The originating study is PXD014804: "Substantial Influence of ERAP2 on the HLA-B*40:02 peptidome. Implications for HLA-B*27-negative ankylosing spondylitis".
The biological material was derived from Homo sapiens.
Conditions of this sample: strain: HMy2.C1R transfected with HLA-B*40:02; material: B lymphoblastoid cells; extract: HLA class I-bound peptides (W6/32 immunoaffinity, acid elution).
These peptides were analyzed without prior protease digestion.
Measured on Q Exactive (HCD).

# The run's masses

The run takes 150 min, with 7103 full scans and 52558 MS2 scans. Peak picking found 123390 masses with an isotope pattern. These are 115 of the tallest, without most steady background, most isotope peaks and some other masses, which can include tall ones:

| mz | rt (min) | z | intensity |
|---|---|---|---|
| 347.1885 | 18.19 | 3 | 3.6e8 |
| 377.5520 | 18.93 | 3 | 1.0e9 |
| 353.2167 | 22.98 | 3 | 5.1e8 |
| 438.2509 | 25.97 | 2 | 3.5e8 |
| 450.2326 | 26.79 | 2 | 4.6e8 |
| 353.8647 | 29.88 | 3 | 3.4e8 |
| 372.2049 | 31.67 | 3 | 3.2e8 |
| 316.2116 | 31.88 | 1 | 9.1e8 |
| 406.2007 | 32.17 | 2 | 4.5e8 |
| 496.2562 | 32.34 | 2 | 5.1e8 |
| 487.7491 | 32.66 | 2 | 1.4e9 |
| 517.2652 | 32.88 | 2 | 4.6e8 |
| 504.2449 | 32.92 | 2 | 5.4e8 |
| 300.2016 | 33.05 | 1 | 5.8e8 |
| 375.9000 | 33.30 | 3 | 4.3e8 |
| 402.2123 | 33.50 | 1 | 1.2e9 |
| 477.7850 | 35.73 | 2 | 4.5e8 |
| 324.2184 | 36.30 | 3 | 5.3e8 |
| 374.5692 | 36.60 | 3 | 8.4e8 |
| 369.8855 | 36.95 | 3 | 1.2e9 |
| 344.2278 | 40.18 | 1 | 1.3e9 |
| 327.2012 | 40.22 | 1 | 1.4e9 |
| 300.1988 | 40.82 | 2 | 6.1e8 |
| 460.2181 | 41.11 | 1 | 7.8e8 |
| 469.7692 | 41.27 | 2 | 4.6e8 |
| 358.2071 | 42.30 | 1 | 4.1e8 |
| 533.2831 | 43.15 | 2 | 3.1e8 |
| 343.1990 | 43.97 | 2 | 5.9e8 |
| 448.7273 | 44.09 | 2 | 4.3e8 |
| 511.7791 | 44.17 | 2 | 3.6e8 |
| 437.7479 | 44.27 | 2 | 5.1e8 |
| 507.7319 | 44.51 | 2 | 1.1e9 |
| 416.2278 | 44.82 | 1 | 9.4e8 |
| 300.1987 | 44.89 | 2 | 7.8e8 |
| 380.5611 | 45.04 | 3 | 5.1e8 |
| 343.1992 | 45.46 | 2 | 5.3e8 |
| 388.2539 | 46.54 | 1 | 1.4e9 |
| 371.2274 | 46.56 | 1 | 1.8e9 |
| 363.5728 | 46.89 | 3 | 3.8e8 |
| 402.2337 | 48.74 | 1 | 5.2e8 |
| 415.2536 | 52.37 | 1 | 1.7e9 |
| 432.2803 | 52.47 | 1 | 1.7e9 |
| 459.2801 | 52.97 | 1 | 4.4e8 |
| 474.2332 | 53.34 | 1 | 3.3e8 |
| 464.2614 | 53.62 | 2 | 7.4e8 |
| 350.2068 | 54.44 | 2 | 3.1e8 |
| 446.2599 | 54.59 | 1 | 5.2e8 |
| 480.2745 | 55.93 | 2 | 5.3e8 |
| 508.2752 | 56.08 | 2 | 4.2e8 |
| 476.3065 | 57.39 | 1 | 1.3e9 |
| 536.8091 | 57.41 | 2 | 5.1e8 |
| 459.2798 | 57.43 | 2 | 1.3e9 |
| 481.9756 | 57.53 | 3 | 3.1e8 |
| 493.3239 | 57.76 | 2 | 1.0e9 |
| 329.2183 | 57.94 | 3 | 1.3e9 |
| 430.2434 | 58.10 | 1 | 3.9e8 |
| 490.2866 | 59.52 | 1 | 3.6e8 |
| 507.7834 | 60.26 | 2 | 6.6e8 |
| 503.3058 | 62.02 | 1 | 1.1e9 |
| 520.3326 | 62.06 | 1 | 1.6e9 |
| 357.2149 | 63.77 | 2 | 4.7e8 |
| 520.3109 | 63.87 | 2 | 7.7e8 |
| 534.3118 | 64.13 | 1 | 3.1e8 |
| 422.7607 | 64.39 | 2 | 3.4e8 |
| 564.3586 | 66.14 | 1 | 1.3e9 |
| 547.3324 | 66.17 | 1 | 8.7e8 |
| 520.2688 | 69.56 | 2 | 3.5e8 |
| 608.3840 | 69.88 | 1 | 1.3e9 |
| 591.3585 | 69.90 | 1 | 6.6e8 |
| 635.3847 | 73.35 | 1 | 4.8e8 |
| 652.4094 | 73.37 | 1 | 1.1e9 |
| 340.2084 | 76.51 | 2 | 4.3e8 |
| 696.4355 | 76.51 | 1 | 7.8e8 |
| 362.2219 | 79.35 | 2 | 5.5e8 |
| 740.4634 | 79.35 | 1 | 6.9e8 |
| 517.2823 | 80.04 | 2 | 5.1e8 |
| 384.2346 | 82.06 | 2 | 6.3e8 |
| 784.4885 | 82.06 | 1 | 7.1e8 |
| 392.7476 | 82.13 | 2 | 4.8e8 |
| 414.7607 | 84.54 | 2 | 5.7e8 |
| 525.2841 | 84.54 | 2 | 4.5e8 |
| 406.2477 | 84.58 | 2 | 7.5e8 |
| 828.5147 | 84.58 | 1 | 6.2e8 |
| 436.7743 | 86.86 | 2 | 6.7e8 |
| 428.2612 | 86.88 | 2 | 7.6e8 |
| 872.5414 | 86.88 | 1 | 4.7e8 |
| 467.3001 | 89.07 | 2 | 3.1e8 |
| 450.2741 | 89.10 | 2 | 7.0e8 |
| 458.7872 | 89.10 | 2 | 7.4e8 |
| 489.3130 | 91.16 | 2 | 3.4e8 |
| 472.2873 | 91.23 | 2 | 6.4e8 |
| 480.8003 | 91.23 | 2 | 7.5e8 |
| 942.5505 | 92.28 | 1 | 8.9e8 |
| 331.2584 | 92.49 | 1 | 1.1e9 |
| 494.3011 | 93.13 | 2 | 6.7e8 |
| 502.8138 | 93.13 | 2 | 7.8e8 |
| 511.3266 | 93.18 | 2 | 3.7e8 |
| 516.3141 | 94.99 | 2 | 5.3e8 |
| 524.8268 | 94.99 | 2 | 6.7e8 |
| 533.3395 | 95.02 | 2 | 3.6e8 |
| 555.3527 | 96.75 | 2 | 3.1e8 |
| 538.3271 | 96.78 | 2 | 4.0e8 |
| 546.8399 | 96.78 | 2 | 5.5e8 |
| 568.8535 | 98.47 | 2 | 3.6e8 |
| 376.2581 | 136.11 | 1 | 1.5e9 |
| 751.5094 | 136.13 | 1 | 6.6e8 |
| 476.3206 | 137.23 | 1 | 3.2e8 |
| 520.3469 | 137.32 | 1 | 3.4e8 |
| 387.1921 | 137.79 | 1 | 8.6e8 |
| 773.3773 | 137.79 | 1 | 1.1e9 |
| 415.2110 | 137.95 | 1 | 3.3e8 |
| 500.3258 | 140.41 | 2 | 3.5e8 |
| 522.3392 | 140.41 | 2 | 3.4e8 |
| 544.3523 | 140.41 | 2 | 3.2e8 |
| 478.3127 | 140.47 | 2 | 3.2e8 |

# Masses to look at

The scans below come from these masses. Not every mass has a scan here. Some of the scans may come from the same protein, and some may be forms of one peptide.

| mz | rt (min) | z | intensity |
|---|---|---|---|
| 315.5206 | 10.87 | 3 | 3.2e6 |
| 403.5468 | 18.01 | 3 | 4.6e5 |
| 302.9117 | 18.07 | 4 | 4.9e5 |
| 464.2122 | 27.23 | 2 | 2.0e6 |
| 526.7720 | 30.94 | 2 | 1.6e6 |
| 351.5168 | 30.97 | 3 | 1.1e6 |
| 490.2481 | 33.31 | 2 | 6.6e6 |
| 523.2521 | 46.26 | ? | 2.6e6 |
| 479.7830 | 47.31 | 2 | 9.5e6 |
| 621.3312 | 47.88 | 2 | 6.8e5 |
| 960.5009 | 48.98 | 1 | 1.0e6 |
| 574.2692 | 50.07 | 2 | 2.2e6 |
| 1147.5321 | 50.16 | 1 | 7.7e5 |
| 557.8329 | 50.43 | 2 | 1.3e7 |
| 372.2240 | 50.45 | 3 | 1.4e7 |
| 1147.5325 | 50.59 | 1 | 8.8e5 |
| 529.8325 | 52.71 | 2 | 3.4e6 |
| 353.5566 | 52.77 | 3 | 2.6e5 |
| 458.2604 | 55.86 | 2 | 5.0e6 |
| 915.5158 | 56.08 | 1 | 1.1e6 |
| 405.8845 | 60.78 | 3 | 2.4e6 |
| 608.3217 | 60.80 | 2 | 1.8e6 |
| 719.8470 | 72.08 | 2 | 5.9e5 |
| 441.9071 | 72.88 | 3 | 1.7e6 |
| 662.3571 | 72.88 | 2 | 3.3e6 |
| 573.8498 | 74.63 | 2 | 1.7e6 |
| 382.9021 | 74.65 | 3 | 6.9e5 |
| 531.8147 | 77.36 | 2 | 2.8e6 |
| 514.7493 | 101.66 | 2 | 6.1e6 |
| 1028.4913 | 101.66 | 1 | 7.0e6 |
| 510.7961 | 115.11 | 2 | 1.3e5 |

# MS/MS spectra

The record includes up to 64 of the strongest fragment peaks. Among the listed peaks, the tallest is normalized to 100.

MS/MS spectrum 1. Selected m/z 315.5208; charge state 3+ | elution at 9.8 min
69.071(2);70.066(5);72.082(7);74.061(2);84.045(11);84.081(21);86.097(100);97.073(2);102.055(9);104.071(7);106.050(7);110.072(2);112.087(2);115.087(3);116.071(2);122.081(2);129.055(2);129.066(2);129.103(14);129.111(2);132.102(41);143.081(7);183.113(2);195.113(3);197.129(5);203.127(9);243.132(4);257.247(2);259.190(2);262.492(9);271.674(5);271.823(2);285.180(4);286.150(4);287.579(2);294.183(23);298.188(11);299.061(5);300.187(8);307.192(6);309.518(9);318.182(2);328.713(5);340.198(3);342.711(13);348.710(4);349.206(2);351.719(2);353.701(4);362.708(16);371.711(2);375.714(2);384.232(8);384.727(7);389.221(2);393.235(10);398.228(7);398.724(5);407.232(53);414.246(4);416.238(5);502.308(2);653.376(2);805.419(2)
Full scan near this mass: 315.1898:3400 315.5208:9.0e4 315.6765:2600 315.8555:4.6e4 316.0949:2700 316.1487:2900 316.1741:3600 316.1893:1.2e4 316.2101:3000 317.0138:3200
Match: no reliable match

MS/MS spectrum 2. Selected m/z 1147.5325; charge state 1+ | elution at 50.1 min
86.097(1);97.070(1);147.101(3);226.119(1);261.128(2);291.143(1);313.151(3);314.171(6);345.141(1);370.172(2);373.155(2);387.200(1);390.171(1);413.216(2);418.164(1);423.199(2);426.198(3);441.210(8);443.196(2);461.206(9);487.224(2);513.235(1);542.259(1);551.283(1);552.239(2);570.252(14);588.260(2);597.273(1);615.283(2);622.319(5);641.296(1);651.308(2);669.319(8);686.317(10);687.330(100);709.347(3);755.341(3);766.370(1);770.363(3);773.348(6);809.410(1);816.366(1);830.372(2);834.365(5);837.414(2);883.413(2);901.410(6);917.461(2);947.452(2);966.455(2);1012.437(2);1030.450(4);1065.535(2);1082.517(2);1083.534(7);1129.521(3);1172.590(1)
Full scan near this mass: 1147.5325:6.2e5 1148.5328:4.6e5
Match: AELM(+15.99)PGASGAEV
Chance of being right: 99%
Other contenders: none
Peak assignments: y8 (687.330), y9 (834.365), y10 (947.452), b3 (314.171), b4 (461.206), b6 (615.283), b7 (686.317), b8 (773.348), b9 (830.372), b10 (901.410), b11 (1030.450), y8-H2O (669.319), y9-CH4SO (770.363), b6-CH4SO (551.283), b6-H2O (597.273), b7-CH4SO (622.319), b8-CH4SO (709.347), b8-H2O (755.341), b9-CH4SO (766.370), b10-CH4SO (837.414), b11-CH4SO (966.455), b11-H2O (1012.437), precursor-CH4SO (1083.534), precursor-H2O (1129.521), int(PGA) (226.119), int(LM(+15.99)) (261.128), int(PGAS) (313.151), int(SGAE) (345.141), int(PGASG) (370.172), int(M(+15.99)PGA) (373.155), int(ELM(+15.99)) (390.171), int(PGASGA) (441.210), int(ELM(+15.99)P) (487.224), imm(L/I) (86.097)

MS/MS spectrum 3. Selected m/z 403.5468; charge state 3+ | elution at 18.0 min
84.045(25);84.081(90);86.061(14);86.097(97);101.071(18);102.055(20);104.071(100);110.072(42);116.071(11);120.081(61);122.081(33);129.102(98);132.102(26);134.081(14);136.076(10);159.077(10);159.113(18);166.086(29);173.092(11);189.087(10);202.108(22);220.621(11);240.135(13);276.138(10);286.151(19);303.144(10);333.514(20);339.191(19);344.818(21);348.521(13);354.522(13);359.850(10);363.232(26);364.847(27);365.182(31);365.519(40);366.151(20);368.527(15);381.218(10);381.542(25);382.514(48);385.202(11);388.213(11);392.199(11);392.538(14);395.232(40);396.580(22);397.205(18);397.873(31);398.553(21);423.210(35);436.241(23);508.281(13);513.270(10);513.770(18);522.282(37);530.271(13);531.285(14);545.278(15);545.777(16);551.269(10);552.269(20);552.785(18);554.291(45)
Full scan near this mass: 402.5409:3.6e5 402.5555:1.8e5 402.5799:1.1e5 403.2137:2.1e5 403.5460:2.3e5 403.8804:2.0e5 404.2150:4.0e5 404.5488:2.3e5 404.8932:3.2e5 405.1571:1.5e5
Match: REHQKLNHF
Chance of being right: 99%
Other contenders: none
Peak assignments: y1 (166.086), y2 (303.144), y4 (530.271), b2 (286.151), b3 (423.210), b4 (551.269), b4^2+ (276.138), b8^2+ (522.282), y6-NH3^2+ (385.202), b6-NH3^2+ (388.213), b8-H2O^2+ (513.270), b8-NH3^2+ (513.770), precursor-NH3^3+ (397.873), imm(E-H2O) (84.045), imm(K-NH3) (84.081), imm(L/I) (86.097), imm(Q) (101.071), imm(E) (102.055), imm(H) (110.072), imm(F) (120.081)

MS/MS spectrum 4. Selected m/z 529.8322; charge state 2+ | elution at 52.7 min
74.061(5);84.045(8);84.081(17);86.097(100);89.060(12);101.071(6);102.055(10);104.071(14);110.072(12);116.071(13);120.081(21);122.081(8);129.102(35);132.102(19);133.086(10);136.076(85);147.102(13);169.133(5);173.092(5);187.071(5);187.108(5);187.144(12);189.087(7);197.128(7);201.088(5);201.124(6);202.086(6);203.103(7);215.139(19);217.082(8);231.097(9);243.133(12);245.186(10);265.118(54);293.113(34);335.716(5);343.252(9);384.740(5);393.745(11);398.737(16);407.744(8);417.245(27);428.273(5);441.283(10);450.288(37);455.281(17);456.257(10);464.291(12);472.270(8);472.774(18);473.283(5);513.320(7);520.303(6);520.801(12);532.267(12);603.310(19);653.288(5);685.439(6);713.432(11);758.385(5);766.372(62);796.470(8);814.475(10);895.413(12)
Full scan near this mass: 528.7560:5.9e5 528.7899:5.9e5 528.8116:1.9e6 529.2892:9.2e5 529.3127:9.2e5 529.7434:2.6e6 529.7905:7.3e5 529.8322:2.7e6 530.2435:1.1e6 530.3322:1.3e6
Match: REVKSITII
Chance of being right: 85%
Other contenders: TAGRLTITII (prob. 10%)
The evidence is split between these peptides.
Peak assignments (best match): y1 (132.102), y2 (245.186), b4 (513.320), b6 (713.432), b7 (814.475), b7^2+ (407.744), b8^2+ (464.291), b7-H2O (796.470), b7-H2O^2+ (398.737), b8-H2O^2+ (455.281), a6 (685.439), imm(T) (74.061), imm(E-H2O) (84.045), imm(K-NH3) (84.081), imm(L/I) (86.097), imm(E) (102.055)

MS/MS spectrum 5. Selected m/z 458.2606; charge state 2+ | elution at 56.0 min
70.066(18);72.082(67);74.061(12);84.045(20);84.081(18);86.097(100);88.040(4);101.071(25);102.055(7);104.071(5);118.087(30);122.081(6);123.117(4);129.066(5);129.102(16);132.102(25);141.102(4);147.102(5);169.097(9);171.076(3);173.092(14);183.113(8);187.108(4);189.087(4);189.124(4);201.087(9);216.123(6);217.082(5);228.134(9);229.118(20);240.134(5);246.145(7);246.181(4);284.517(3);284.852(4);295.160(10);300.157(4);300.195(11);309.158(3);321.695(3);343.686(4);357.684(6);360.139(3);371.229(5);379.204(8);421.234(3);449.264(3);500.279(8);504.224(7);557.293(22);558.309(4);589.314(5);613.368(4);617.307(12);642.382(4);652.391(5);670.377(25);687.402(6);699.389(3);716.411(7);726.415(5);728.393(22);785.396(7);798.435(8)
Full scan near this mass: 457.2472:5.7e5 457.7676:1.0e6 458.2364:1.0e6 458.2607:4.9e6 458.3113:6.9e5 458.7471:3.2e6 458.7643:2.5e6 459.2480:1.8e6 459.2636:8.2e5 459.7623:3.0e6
Match: KELEGLQV
Chance of being right: 98%
Other contenders: none
Peak assignments: y1 (118.087), y2 (246.145), b3 (371.229), b5 (557.293), b6 (670.377), b7 (798.435), y2-H2O (228.134), y2-NH3 (229.118), b2-H2O (240.134), a6 (642.382), int(LEG) (300.157), imm(V) (72.082), imm(E-H2O) (84.045), imm(K-NH3) (84.081), imm(L/I) (86.097), imm(Q) (101.071), imm(E) (102.055)

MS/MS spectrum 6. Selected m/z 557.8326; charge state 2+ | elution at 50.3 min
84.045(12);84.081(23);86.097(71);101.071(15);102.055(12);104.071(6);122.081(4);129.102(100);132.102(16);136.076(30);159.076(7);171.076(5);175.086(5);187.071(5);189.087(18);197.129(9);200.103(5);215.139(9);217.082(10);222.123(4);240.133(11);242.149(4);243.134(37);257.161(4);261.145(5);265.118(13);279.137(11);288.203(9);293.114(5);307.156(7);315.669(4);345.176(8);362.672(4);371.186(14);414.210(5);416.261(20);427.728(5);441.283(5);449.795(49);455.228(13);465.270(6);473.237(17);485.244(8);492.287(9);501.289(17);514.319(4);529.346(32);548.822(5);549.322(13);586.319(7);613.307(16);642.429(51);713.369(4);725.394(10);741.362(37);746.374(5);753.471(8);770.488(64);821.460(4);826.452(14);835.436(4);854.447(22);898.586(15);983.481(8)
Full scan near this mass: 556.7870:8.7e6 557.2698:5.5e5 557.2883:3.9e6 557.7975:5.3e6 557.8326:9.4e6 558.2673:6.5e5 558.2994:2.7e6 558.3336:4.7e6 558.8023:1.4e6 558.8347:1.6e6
Match: SEKQLIQRL
Chance of being right: 99%
Other contenders: none
Peak assignments: y1 (132.102), y2 (288.203), y3 (416.261), y4 (529.346), y5 (642.429), y6 (770.488), y7 (898.586), y7^2+ (449.795), y8^2+ (514.319), b2 (217.082), b3 (345.176), b4 (473.237), b5 (586.319), b8^2+ (492.287), y7-NH3^2+ (441.283), b4-H2O (455.228), a2 (189.087), precursor-H2O^2+ (548.822), precursor-NH3^2+ (549.322), int(QL) (242.149), int(KQ) (257.161), imm(E-H2O) (84.045), imm(K-NH3) (84.081), imm(L/I) (86.097), imm(Q) (101.071), imm(E) (102.055)

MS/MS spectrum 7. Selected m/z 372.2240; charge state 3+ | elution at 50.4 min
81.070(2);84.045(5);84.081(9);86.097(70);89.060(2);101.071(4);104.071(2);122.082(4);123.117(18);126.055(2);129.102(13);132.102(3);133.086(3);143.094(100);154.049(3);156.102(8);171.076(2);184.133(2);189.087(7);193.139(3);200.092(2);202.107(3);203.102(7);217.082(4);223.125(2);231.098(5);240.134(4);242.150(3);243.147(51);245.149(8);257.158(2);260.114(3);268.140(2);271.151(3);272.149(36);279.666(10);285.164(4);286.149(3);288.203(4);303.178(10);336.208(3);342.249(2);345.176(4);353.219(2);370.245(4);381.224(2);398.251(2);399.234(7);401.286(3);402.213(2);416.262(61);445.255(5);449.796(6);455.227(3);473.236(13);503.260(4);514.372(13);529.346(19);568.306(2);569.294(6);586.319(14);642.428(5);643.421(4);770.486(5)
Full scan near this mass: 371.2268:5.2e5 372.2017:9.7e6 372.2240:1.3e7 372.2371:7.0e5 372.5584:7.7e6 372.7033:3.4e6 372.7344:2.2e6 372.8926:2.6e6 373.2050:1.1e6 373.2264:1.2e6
Same neutral mass as scan 6, in a different charge state and at about the same time. Recurring here: scan 6's b5, y1, y2, y3, y4, y5, y6 and y7^2+.
Match: SEKQLIQRL
Chance of being right: 99%
Other contenders: none
Peak assignments: y1 (132.102), y2 (288.203), y3 (416.262), y4 (529.346), y5 (642.428), y6 (770.486), y7^2+ (449.796), b2 (217.082), b3 (345.176), b4 (473.236), b5 (586.319), y3-H2O (398.251), y3-NH3 (399.234), b4-H2O (455.227), b5-H2O (568.306), b5-NH3 (569.294), a2 (189.087), int(KQL) (370.245), imm(E-H2O) (84.045), imm(K-NH3) (84.081), imm(L/I) (86.097), imm(Q) (101.071)

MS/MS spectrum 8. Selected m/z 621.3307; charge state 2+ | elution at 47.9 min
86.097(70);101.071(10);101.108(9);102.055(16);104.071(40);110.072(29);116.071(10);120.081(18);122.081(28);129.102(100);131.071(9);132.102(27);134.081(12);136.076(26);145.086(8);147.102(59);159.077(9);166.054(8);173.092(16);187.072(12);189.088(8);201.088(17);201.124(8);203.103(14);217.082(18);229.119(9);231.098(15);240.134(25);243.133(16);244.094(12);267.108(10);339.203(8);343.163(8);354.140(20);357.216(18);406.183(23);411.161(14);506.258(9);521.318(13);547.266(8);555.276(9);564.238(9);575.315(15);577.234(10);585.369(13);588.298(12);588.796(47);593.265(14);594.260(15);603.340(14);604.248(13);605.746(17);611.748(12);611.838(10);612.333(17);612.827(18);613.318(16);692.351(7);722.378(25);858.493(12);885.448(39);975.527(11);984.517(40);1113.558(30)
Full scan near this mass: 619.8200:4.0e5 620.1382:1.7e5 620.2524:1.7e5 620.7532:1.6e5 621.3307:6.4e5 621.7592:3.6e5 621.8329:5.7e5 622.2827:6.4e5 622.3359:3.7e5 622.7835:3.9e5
Match: KEVYFAERVT
Chance of being right: 99%
Other contenders: none
Peak assignments: y5 (575.315), y6 (722.378), y7 (885.448), y8 (984.517), y9 (1113.558), b3 (357.216), y1-H2O (102.055), y2-H2O (201.124), b2-H2O (240.134), b3-H2O (339.203), a1 (101.108), imm(F) (120.081), imm(Y) (136.076)

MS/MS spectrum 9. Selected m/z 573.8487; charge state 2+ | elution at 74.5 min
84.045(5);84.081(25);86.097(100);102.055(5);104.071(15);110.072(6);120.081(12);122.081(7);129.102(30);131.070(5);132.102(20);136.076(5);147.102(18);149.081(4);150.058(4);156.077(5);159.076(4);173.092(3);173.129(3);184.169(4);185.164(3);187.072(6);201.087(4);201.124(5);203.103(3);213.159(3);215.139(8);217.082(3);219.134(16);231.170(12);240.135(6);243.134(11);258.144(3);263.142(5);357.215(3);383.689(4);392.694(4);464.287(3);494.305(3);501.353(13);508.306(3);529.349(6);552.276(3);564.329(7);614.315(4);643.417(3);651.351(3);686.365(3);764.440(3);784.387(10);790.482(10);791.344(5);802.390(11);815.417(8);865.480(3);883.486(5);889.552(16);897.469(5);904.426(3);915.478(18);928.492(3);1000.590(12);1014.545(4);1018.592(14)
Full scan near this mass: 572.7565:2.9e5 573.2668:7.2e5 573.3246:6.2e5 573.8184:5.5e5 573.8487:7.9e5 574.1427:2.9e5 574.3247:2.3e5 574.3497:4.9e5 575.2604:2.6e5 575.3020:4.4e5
Match: KEVFIRELI
Chance of being right: 99%
Other contenders: none
Peak assignments: y1 (132.102), y5 (643.417), y6 (790.482), y7 (889.552), y8 (1018.592), b2 (258.144), b3 (357.215), b8^2+ (508.306), y8-H2O (1000.590), b2-H2O (240.135), imm(E-H2O) (84.045), imm(K-NH3) (84.081), imm(L/I) (86.097), imm(E) (102.055), imm(F) (120.081)

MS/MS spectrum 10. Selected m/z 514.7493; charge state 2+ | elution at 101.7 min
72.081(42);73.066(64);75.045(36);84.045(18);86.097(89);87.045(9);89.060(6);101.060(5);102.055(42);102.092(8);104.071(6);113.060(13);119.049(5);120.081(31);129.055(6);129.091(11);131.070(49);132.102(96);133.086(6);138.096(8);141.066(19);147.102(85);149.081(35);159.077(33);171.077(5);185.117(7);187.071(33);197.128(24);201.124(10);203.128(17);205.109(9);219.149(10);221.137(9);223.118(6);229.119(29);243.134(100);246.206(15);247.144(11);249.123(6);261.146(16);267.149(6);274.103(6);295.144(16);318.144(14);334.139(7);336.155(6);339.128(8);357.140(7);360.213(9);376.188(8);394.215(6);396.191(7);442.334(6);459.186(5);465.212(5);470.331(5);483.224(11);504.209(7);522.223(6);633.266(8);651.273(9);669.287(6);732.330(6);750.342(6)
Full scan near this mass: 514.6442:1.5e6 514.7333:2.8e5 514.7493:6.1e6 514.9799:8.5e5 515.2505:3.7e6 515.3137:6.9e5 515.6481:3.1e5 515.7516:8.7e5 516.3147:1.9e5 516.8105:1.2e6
Match: GESTFFVEL
Chance of being right: 99%
Other contenders: none
Peak assignments: y1 (132.102), y2 (261.146), y3 (360.213), b2 (187.071), b3 (274.103), b5 (522.223), b6 (669.287), y2-H2O (243.134), b4-H2O (357.140), b5-H2O (504.209), b6-H2O (651.273), b7-H2O (750.342), a2 (159.077), int(VE-CO) (201.124), int(FV-CO) (219.149), int(VE) (229.119), int(FV) (247.144), int(TF) (249.123), int(FF-CO) (267.149), int(FF) (295.144), int(STF-H2O) (318.144), int(STF) (336.155), int(FVE) (376.188), int(FFV) (394.215), int(TFF) (396.191), int(STFF) (483.224), imm(V) (72.081), imm(E-H2O) (84.045), imm(L/I) (86.097), imm(E) (102.055), imm(F) (120.081)

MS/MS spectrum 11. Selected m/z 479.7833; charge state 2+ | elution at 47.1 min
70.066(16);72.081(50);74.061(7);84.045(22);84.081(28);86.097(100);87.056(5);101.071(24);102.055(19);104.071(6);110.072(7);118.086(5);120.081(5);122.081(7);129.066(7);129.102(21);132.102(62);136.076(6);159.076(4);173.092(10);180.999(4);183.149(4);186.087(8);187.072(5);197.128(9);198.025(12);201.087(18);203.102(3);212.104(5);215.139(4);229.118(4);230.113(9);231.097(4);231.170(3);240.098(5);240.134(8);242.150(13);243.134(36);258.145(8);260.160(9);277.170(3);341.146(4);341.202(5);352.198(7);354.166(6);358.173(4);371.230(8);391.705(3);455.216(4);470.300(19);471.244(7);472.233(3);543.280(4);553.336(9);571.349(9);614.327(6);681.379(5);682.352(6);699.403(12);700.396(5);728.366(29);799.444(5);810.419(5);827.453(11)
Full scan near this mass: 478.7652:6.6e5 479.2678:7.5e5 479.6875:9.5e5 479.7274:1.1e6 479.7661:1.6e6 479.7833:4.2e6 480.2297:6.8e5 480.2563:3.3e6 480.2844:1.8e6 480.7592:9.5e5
Match: KELVTQQL
Chance of being right: 99%
Other contenders: none
Peak assignments: y1 (132.102), y2 (260.160), b2 (258.145), b3 (371.230), b4 (470.300), b5 (571.349), b6 (699.403), b7 (827.453), y2-H2O (242.150), y2-NH3 (243.134), y4-NH3 (472.233), b2-H2O (240.134), b5-H2O (553.336), b5-H2O^2+ (277.170), b6-H2O^2+ (341.202), int(TQ-H2O) (212.104), int(TQ) (230.113), int(TQQ) (358.173), imm(V) (72.081), imm(T) (74.061), imm(E-H2O) (84.045), imm(K-NH3) (84.081), imm(L/I) (86.097), imm(Q) (101.071), imm(E) (102.055)

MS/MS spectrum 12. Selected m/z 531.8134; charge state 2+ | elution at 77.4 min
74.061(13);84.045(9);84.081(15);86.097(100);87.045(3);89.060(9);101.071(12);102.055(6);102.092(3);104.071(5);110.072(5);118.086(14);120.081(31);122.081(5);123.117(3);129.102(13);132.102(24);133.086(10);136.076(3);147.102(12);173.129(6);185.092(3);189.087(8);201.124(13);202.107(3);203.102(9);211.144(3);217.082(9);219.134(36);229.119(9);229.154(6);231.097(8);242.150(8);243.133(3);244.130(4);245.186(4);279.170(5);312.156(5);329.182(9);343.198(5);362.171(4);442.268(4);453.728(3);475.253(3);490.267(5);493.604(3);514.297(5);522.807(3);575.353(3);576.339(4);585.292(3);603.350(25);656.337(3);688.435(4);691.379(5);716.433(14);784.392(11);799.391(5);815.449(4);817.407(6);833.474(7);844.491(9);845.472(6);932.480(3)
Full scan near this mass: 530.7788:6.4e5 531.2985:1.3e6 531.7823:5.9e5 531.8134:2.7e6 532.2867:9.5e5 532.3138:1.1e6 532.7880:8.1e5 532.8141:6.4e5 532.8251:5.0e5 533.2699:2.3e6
Match: KDVFIIQTV
Chance of being right: 99%
Other contenders: none
Peak assignments: y1 (118.086), y2 (219.134), b2 (244.130), b3 (343.198), b4 (490.267), b5 (603.350), b6 (716.433), b7 (844.491), y2-H2O (201.124), y3-H2O (329.182), y4-H2O (442.268), a5 (575.353), precursor-H2O^2+ (522.807), int(IQ) (242.150), int(DVF) (362.171), int(DVFI) (475.253), imm(T) (74.061), imm(Q-NH3) (84.045), imm(K-NH3) (84.081), imm(L/I) (86.097), imm(Q) (101.071), imm(F) (120.081)
Another precursor seems to contribute: TEEKPIFSL, charge 2, m/z 532.29; its peaks: y1 (132.102), b2 (231.097), y5 (576.339), b5 (585.292), y7 (833.474), b8 (932.480)

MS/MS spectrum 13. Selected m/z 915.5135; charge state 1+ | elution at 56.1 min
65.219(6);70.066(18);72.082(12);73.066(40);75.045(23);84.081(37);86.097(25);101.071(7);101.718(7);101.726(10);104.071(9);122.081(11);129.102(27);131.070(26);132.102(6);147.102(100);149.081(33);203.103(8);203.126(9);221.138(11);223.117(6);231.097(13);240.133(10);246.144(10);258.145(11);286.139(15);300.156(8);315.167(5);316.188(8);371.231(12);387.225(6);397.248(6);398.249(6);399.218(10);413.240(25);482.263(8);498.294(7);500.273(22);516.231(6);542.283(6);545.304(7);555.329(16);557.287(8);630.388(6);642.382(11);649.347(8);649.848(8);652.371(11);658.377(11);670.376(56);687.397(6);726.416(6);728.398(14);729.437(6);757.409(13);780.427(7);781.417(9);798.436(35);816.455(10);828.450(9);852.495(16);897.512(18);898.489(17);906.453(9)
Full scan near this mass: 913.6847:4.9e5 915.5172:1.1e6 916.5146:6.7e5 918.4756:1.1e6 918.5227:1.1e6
Same neutral mass as scan 5, at another charge and at about the same time. The peaks in common include that scan's b3, b5, b6, b7 and y2.
Match: KELEGLQV
Chance of being right: 99%
Other contenders: none
Peak assignments: y2 (246.144), y6 (658.377), b2 (258.145), b3 (371.231), b4 (500.273), b5 (557.287), b6 (670.376), b7 (798.436), y4-NH3 (399.218), b4-H2O (482.263), b6-H2O (652.371), b7-H2O (780.427), b7-NH3 (781.417), a6 (642.382), precursor-H2O (897.512), precursor-NH3 (898.489), int(LEG) (300.156), int(LEGL) (413.240), imm(V) (72.082), imm(K-NH3) (84.081), imm(L/I) (86.097), imm(Q) (101.071)

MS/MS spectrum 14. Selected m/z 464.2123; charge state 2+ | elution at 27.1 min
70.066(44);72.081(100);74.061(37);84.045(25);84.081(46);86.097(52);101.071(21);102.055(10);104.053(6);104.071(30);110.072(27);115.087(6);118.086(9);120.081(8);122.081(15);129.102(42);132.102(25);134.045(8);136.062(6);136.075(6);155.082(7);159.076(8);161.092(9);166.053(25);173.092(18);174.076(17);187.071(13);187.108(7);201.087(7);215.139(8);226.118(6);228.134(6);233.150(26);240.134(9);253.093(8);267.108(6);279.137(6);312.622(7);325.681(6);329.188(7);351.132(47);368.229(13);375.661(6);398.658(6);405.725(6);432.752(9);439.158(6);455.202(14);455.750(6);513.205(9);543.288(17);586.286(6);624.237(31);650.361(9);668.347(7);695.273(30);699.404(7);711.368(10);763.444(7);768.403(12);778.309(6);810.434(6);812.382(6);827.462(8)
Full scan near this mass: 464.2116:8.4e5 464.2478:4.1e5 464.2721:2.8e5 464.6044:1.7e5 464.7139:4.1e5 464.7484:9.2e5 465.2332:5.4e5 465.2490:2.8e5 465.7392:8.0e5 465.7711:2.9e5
Match: HDADGQATL
Chance of being right: 98%
Other contenders: none
Peak assignments: y1 (132.102), y2 (233.150), b2 (253.093), b4 (439.158), b6 (624.237), b6^2+ (312.622), b7 (695.273), y2-H2O (215.139), y6-H2O (586.286), b8-H2O (778.309), precursor-H2O^2+ (455.202), imm(T) (74.061), imm(Q-NH3) (84.045), imm(L/I) (86.097), imm(Q) (101.071), imm(H) (110.072)

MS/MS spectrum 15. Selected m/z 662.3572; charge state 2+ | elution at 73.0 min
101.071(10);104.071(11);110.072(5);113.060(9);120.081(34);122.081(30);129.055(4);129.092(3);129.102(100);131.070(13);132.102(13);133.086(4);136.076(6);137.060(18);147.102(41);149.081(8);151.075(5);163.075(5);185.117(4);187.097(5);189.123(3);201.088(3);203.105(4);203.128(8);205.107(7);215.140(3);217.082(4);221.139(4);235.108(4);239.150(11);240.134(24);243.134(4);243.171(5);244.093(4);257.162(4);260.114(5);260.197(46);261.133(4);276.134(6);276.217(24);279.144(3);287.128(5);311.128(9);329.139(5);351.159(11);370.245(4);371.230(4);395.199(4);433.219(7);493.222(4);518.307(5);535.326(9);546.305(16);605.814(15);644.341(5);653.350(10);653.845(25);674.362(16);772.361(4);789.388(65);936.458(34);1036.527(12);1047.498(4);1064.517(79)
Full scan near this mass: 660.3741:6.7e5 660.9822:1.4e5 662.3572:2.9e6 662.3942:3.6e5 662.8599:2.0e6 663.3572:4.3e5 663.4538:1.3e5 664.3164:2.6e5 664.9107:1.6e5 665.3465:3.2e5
Match: REFIQDFQKL
Chance of being right: 99%
Other contenders: none
Peak assignments: y1 (132.102), y2 (260.197), y4 (535.326), b3 (433.219), b4 (546.305), b5 (674.362), b6 (789.388), b6^2+ (395.199), b7 (936.458), b8 (1064.517), y2-NH3 (243.171), y3-H2O (370.245), y3-NH3 (371.230), b6-NH3 (772.361), b8-NH3 (1047.498), a4 (518.307), a8 (1036.527), precursor-H2O^2+ (653.350), precursor-NH3^2+ (653.845), int(QD) (244.093), int(QK) (257.162), int(FQ) (276.134), imm(Q) (101.071), imm(F) (120.081)

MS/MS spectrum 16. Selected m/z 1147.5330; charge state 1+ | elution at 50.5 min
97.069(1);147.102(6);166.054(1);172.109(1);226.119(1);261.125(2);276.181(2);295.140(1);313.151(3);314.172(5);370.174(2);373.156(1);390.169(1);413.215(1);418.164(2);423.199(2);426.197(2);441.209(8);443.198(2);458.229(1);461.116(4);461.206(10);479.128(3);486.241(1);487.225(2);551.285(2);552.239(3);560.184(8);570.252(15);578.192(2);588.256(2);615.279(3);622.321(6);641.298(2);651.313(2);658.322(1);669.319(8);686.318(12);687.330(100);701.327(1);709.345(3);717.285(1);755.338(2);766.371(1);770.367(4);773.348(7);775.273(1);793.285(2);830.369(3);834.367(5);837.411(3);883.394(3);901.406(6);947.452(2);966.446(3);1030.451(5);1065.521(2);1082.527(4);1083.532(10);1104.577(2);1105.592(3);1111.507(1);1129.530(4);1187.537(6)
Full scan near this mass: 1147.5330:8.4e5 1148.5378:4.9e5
The same precursor as scan 2 and at about the same time. The peaks in common include scan 2's b7, b8, b9, b10, b11, y8, y9 and y10.
Match: AELM(+15.99)PGASGAEV
Chance of being right: 99%
Other contenders: none
Peak assignments: y8 (687.330), y9 (834.367), y10 (947.452), b3 (314.172), b4 (461.206), b6 (615.279), b7 (686.318), b8 (773.348), b9 (830.369), b10 (901.406), b11 (1030.451), y8-H2O (669.319), y9-CH4SO (770.367), b6-CH4SO (551.285), b7-CH4SO (622.321), b8-H2O (755.338), b9-CH4SO (766.371), b10-CH4SO (837.411), b10-H2O (883.394), b11-CH4SO (966.446), a7 (658.322), precursor-CH4SO (1083.532), precursor-H2O (1129.530), int(PGA) (226.119), int(LM(+15.99)) (261.125), int(PGAS) (313.151), int(PGASG) (370.174), int(M(+15.99)PGA) (373.156), int(ELM(+15.99)) (390.169), int(PGASGA) (441.209), int(ELM(+15.99)P) (487.225)

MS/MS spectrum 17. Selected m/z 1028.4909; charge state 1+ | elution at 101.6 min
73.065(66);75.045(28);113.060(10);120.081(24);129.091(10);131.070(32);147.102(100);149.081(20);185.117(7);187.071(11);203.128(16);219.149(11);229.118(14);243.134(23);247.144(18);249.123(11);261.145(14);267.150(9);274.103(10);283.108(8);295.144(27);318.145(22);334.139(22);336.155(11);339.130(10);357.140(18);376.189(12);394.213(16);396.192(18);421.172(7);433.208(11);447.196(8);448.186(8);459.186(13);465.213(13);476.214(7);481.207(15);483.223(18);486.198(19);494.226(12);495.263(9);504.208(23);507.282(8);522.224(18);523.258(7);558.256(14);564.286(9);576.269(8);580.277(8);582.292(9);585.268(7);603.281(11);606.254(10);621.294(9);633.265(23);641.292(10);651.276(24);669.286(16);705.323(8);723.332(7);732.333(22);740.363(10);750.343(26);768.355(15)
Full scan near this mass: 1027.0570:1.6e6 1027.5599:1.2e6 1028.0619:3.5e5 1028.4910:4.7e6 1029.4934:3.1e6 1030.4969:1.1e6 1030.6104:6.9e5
The same neutral mass as scan 10, at another charge and at about the same time. Shared peaks include scan 10's b2, b3, b5, b6 and y2.
Match: GESTFFVEL
Chance of being right: 99%
Other contenders: none
Peak assignments: y2 (261.145), y4 (507.282), b2 (187.071), b3 (274.103), b5 (522.224), b6 (669.286), b7 (768.355), y2-H2O (243.134), b4-H2O (357.140), b5-H2O (504.208), b6-H2O (651.276), b7-H2O (750.343), a5 (494.226), a6 (641.292), a7 (740.363), imm(F) (120.081)

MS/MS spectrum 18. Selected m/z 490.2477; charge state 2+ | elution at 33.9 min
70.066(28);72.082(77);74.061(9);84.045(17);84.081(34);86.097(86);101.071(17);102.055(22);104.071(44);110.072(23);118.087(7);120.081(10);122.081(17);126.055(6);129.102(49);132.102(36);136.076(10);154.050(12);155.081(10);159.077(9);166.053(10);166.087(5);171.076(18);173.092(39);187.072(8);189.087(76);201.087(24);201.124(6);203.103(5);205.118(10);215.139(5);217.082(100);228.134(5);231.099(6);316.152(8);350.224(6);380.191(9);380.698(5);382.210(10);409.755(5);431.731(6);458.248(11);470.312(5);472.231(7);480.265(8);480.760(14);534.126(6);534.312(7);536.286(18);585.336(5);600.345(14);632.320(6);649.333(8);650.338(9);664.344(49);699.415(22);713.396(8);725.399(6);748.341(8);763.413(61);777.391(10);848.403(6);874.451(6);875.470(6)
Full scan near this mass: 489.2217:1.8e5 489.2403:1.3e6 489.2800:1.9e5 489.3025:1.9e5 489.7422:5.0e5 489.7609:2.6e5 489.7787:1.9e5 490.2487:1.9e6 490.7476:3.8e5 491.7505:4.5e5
Match: SEVQRTM(+15.99)L
Chance of being right: 99%
Other contenders: none
Peak assignments: y1 (132.102), y4 (536.286), y5 (664.344), y6 (763.413), y6^2+ (382.210), b2 (217.082), b3 (316.152), y2-CH4SO (215.139), y5-CH4SO (600.345), y6-CH4SO (699.415), y7-H2O (874.451), a2 (189.087), precursor-CH4SO^2+ (458.248), int(VQ) (228.134), imm(V) (72.082), imm(T) (74.061), imm(E-H2O) (84.045), imm(L/I) (86.097), imm(Q) (101.071), imm(E) (102.055)

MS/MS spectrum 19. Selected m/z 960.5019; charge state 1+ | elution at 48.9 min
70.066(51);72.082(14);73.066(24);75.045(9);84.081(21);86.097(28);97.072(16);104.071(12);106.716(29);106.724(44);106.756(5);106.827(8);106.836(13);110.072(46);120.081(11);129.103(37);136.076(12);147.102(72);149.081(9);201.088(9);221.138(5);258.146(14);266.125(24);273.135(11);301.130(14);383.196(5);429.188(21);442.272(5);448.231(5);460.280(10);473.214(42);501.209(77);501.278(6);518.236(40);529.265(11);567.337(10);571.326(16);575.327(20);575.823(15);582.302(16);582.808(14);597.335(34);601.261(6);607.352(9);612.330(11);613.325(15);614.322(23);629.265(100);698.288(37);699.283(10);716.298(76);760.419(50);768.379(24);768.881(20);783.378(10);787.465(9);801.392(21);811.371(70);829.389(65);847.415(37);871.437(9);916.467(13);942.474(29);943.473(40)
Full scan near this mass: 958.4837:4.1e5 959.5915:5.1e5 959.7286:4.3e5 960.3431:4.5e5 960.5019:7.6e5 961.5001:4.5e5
Match: AETIREEL
Chance of being right: 75%
Other contenders: AETIREEI (prob. 15%)
The sequence fits with Ile and with Leu.
Peak assignments (best match): y6 (760.419), b2 (201.088), b5 (571.326), b7 (829.389), y4-NH3 (529.265), y7-H2O (871.437), precursor-H2O (942.474), precursor-NH3 (943.473), imm(L/I) (86.097)

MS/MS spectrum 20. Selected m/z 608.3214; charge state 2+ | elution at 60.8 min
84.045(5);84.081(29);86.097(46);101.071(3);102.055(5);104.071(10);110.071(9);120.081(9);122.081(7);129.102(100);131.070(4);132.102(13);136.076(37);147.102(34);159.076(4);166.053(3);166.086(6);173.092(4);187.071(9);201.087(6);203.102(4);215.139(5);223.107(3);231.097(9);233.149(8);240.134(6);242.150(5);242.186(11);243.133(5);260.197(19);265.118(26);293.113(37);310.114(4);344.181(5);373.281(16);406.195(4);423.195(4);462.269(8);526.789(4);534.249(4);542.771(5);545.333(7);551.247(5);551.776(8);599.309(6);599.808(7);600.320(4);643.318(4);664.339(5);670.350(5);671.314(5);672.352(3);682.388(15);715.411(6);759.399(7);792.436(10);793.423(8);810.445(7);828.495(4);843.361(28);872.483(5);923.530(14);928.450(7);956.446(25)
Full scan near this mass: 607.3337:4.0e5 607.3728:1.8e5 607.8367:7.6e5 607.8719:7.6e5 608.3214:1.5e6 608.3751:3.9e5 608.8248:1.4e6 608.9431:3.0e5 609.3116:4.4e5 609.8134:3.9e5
Match: YEIQHGDLKL
Chance of being right: 99%
Other contenders: none
Peak assignments: y1 (132.102), y2 (260.197), y3 (373.281), y5 (545.333), y6 (682.388), y7 (810.445), y8 (923.530), y8^2+ (462.269), y9^2+ (526.789), b2 (293.113), b3 (406.195), b5 (671.314), b7 (843.361), b8 (956.446), b9^2+ (542.771), y2-H2O (242.186), y7-H2O (792.436), y7-NH3 (793.423), a2 (265.118), a5 (643.318), a8 (928.450), precursor-NH3^2+ (599.808), int(EI-CO) (215.139), int(IQ) (242.150), int(EI) (243.133), int(HGD) (310.114), imm(E-H2O) (84.045), imm(K-NH3) (84.081), imm(L/I) (86.097), imm(Q) (101.071), imm(E) (102.055), imm(H) (110.071), imm(Y) (136.076)

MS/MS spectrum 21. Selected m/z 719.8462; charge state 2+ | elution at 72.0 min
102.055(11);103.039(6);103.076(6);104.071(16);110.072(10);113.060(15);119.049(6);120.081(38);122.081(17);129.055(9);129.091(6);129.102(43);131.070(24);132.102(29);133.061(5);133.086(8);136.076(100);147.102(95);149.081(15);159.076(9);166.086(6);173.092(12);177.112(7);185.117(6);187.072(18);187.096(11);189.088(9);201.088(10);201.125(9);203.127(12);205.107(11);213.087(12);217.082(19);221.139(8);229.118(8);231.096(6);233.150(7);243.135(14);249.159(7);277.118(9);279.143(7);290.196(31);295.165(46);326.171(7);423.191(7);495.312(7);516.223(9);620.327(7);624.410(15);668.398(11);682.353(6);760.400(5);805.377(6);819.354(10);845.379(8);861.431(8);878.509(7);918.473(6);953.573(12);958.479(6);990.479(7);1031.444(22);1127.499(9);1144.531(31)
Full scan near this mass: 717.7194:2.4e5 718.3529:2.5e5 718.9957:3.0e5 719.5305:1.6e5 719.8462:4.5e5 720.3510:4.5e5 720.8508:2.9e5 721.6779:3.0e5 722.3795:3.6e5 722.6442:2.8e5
Match: GEFEKNNPDLYL
Chance of being right: 90%
Other contenders: none
Peak assignments: y1 (132.102), y2 (295.165), y5 (620.327), b2 (187.072), b7 (819.354), b9 (1031.444), b9^2+ (516.223), b10 (1144.531), b10-NH3 (1127.499), a2 (159.076), int(PDL) (326.171), imm(E) (102.055), imm(F) (120.081), imm(Y) (136.076)

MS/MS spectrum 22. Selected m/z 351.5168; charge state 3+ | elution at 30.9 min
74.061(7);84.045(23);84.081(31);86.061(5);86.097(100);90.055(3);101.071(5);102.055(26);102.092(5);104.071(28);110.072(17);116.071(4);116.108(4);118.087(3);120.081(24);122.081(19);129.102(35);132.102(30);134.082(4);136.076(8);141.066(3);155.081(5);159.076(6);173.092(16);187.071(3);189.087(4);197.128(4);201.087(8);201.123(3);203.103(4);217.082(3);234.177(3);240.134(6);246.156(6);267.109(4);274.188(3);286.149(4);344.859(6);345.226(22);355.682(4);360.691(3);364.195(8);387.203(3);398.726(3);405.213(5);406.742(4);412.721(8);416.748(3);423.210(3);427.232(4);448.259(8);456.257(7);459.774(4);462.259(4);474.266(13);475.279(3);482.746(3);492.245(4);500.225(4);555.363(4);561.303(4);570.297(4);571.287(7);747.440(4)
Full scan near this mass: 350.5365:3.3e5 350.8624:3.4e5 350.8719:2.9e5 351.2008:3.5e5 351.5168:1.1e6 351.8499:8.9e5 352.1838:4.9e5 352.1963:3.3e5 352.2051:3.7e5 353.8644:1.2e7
Match: KEFSSEARV
Chance of being right: 99%
Other contenders: none
Peak assignments: y1 (118.087), y2 (274.188), y3 (345.226), y4 (474.266), y5 (561.303), b3 (405.213), b4 (492.245), y4-H2O (456.257), b2-H2O (240.134), b3-H2O (387.203), imm(E-H2O) (84.045), imm(K-NH3) (84.081), imm(E) (102.055), imm(F) (120.081)

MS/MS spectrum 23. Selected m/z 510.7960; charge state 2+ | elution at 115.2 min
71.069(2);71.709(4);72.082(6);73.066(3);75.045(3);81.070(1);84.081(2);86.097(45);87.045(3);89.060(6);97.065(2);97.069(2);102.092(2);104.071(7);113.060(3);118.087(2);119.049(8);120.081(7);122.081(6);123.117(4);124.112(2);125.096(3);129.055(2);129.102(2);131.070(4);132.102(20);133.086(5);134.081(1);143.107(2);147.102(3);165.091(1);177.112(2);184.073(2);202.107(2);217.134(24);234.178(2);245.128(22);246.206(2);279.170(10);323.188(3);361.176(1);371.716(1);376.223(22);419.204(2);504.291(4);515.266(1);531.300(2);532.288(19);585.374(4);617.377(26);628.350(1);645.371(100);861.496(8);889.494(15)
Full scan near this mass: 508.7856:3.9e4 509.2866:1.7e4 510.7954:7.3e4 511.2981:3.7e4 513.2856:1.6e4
Match: RDFLLPFL
Chance of being right: 98%
Other contenders: none
Peak assignments: y1 (132.102), y2 (279.170), y3 (376.223), b3 (419.204), b4 (532.288), b5 (645.371), b5^2+ (323.188), b6^2+ (371.716), b7 (889.494), b4-NH3 (515.266), b5-NH3 (628.350), a4 (504.291), a5 (617.377), a7 (861.496), int(PF-CO) (217.134), int(PF) (245.128), imm(L/I) (86.097), imm(F) (120.081)

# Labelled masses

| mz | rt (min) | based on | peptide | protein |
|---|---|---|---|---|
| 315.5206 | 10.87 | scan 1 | not assigned | - |
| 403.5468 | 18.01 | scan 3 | REHQKLNHF | TTLL4 |
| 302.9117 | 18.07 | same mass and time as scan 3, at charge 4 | REHQKLNHF | TTLL4 |
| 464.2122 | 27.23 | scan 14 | HDADGQATL | PSMD3 |
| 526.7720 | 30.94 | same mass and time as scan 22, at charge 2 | KEFSSEARV | TRAP1 |
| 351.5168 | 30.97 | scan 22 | KEFSSEARV | TRAP1 |
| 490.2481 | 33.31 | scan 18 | SEVQRTM(+15.99)L | PSMC5 |
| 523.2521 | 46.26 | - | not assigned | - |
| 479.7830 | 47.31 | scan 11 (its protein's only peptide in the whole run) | KELVTQQL | S100A13 (rests on one peptide) |
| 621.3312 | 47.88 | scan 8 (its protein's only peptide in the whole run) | KEVYFAERVT | CRIP1 (rests on one peptide) |
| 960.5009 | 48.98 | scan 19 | AETIREEL (I or L uncertain) | DST (or a close relative) |
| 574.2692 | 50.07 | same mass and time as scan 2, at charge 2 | AELM(+15.99)PGASGAEV | PSMC5 |
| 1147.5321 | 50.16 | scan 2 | AELM(+15.99)PGASGAEV | PSMC5 |
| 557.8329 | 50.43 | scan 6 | SEKQLIQRL | GAPVD1 |
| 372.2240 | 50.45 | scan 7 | SEKQLIQRL | GAPVD1 |
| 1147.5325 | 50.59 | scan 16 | AELM(+15.99)PGASGAEV | PSMC5 |
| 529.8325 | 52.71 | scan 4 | REVKSITII | AIFM1 |
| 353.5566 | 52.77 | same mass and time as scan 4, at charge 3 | REVKSITII | AIFM1 |
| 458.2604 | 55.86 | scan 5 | KELEGLQV | TXLNA |
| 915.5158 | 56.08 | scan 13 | KELEGLQV | TXLNA |
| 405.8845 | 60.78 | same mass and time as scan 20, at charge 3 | YEIQHGDLKL | DNAAF10 |
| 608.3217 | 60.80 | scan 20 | YEIQHGDLKL | DNAAF10 |
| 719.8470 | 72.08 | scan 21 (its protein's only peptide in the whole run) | GEFEKNNPDLYL | TATDN1 (rests on one peptide) |
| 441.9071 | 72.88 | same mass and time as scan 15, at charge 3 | REFIQDFQKL | GAPVD1 |
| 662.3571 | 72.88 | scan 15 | REFIQDFQKL | GAPVD1 |
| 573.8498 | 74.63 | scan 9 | KEVFIRELI | TRAP1 |
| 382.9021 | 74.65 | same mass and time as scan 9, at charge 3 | KEVFIRELI | TRAP1 |
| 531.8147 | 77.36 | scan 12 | KDVFIIQTV | PRPSAP2 |
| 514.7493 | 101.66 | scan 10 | GESTFFVEL | MSH6 |
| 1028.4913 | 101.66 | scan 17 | GESTFFVEL | MSH6 |
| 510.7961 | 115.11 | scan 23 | RDFLLPFL | PSMD3 |

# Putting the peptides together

- Scans 2, 16 and 18: 2 peptides of 26S proteasome regulatory subunit 8 (PSMC5, P62195). These scans cover residues 267-274 and 348-359 of its 406 residues.
- Scans 6, 7 and 15: 2 peptides of GTPase-activating protein and VPS9 domain-containing protein 1 (GAPVD1, Q14C86). These scans cover residues 22-30 and 1266-1275 of its 1478 residues.
- Scans 9 and 22: 2 peptides of Heat shock protein 75 kDa, mitochondrial (TRAP1, Q12931). These scans cover residues 109-117 and 262-270 of its 704 residues.
- Scans 14 and 23: 2 peptides of 26S proteasome non-ATPase regulatory subunit 3 (PSMD3, O43242). These scans cover residues 128-135 and 242-250 of its 534 residues.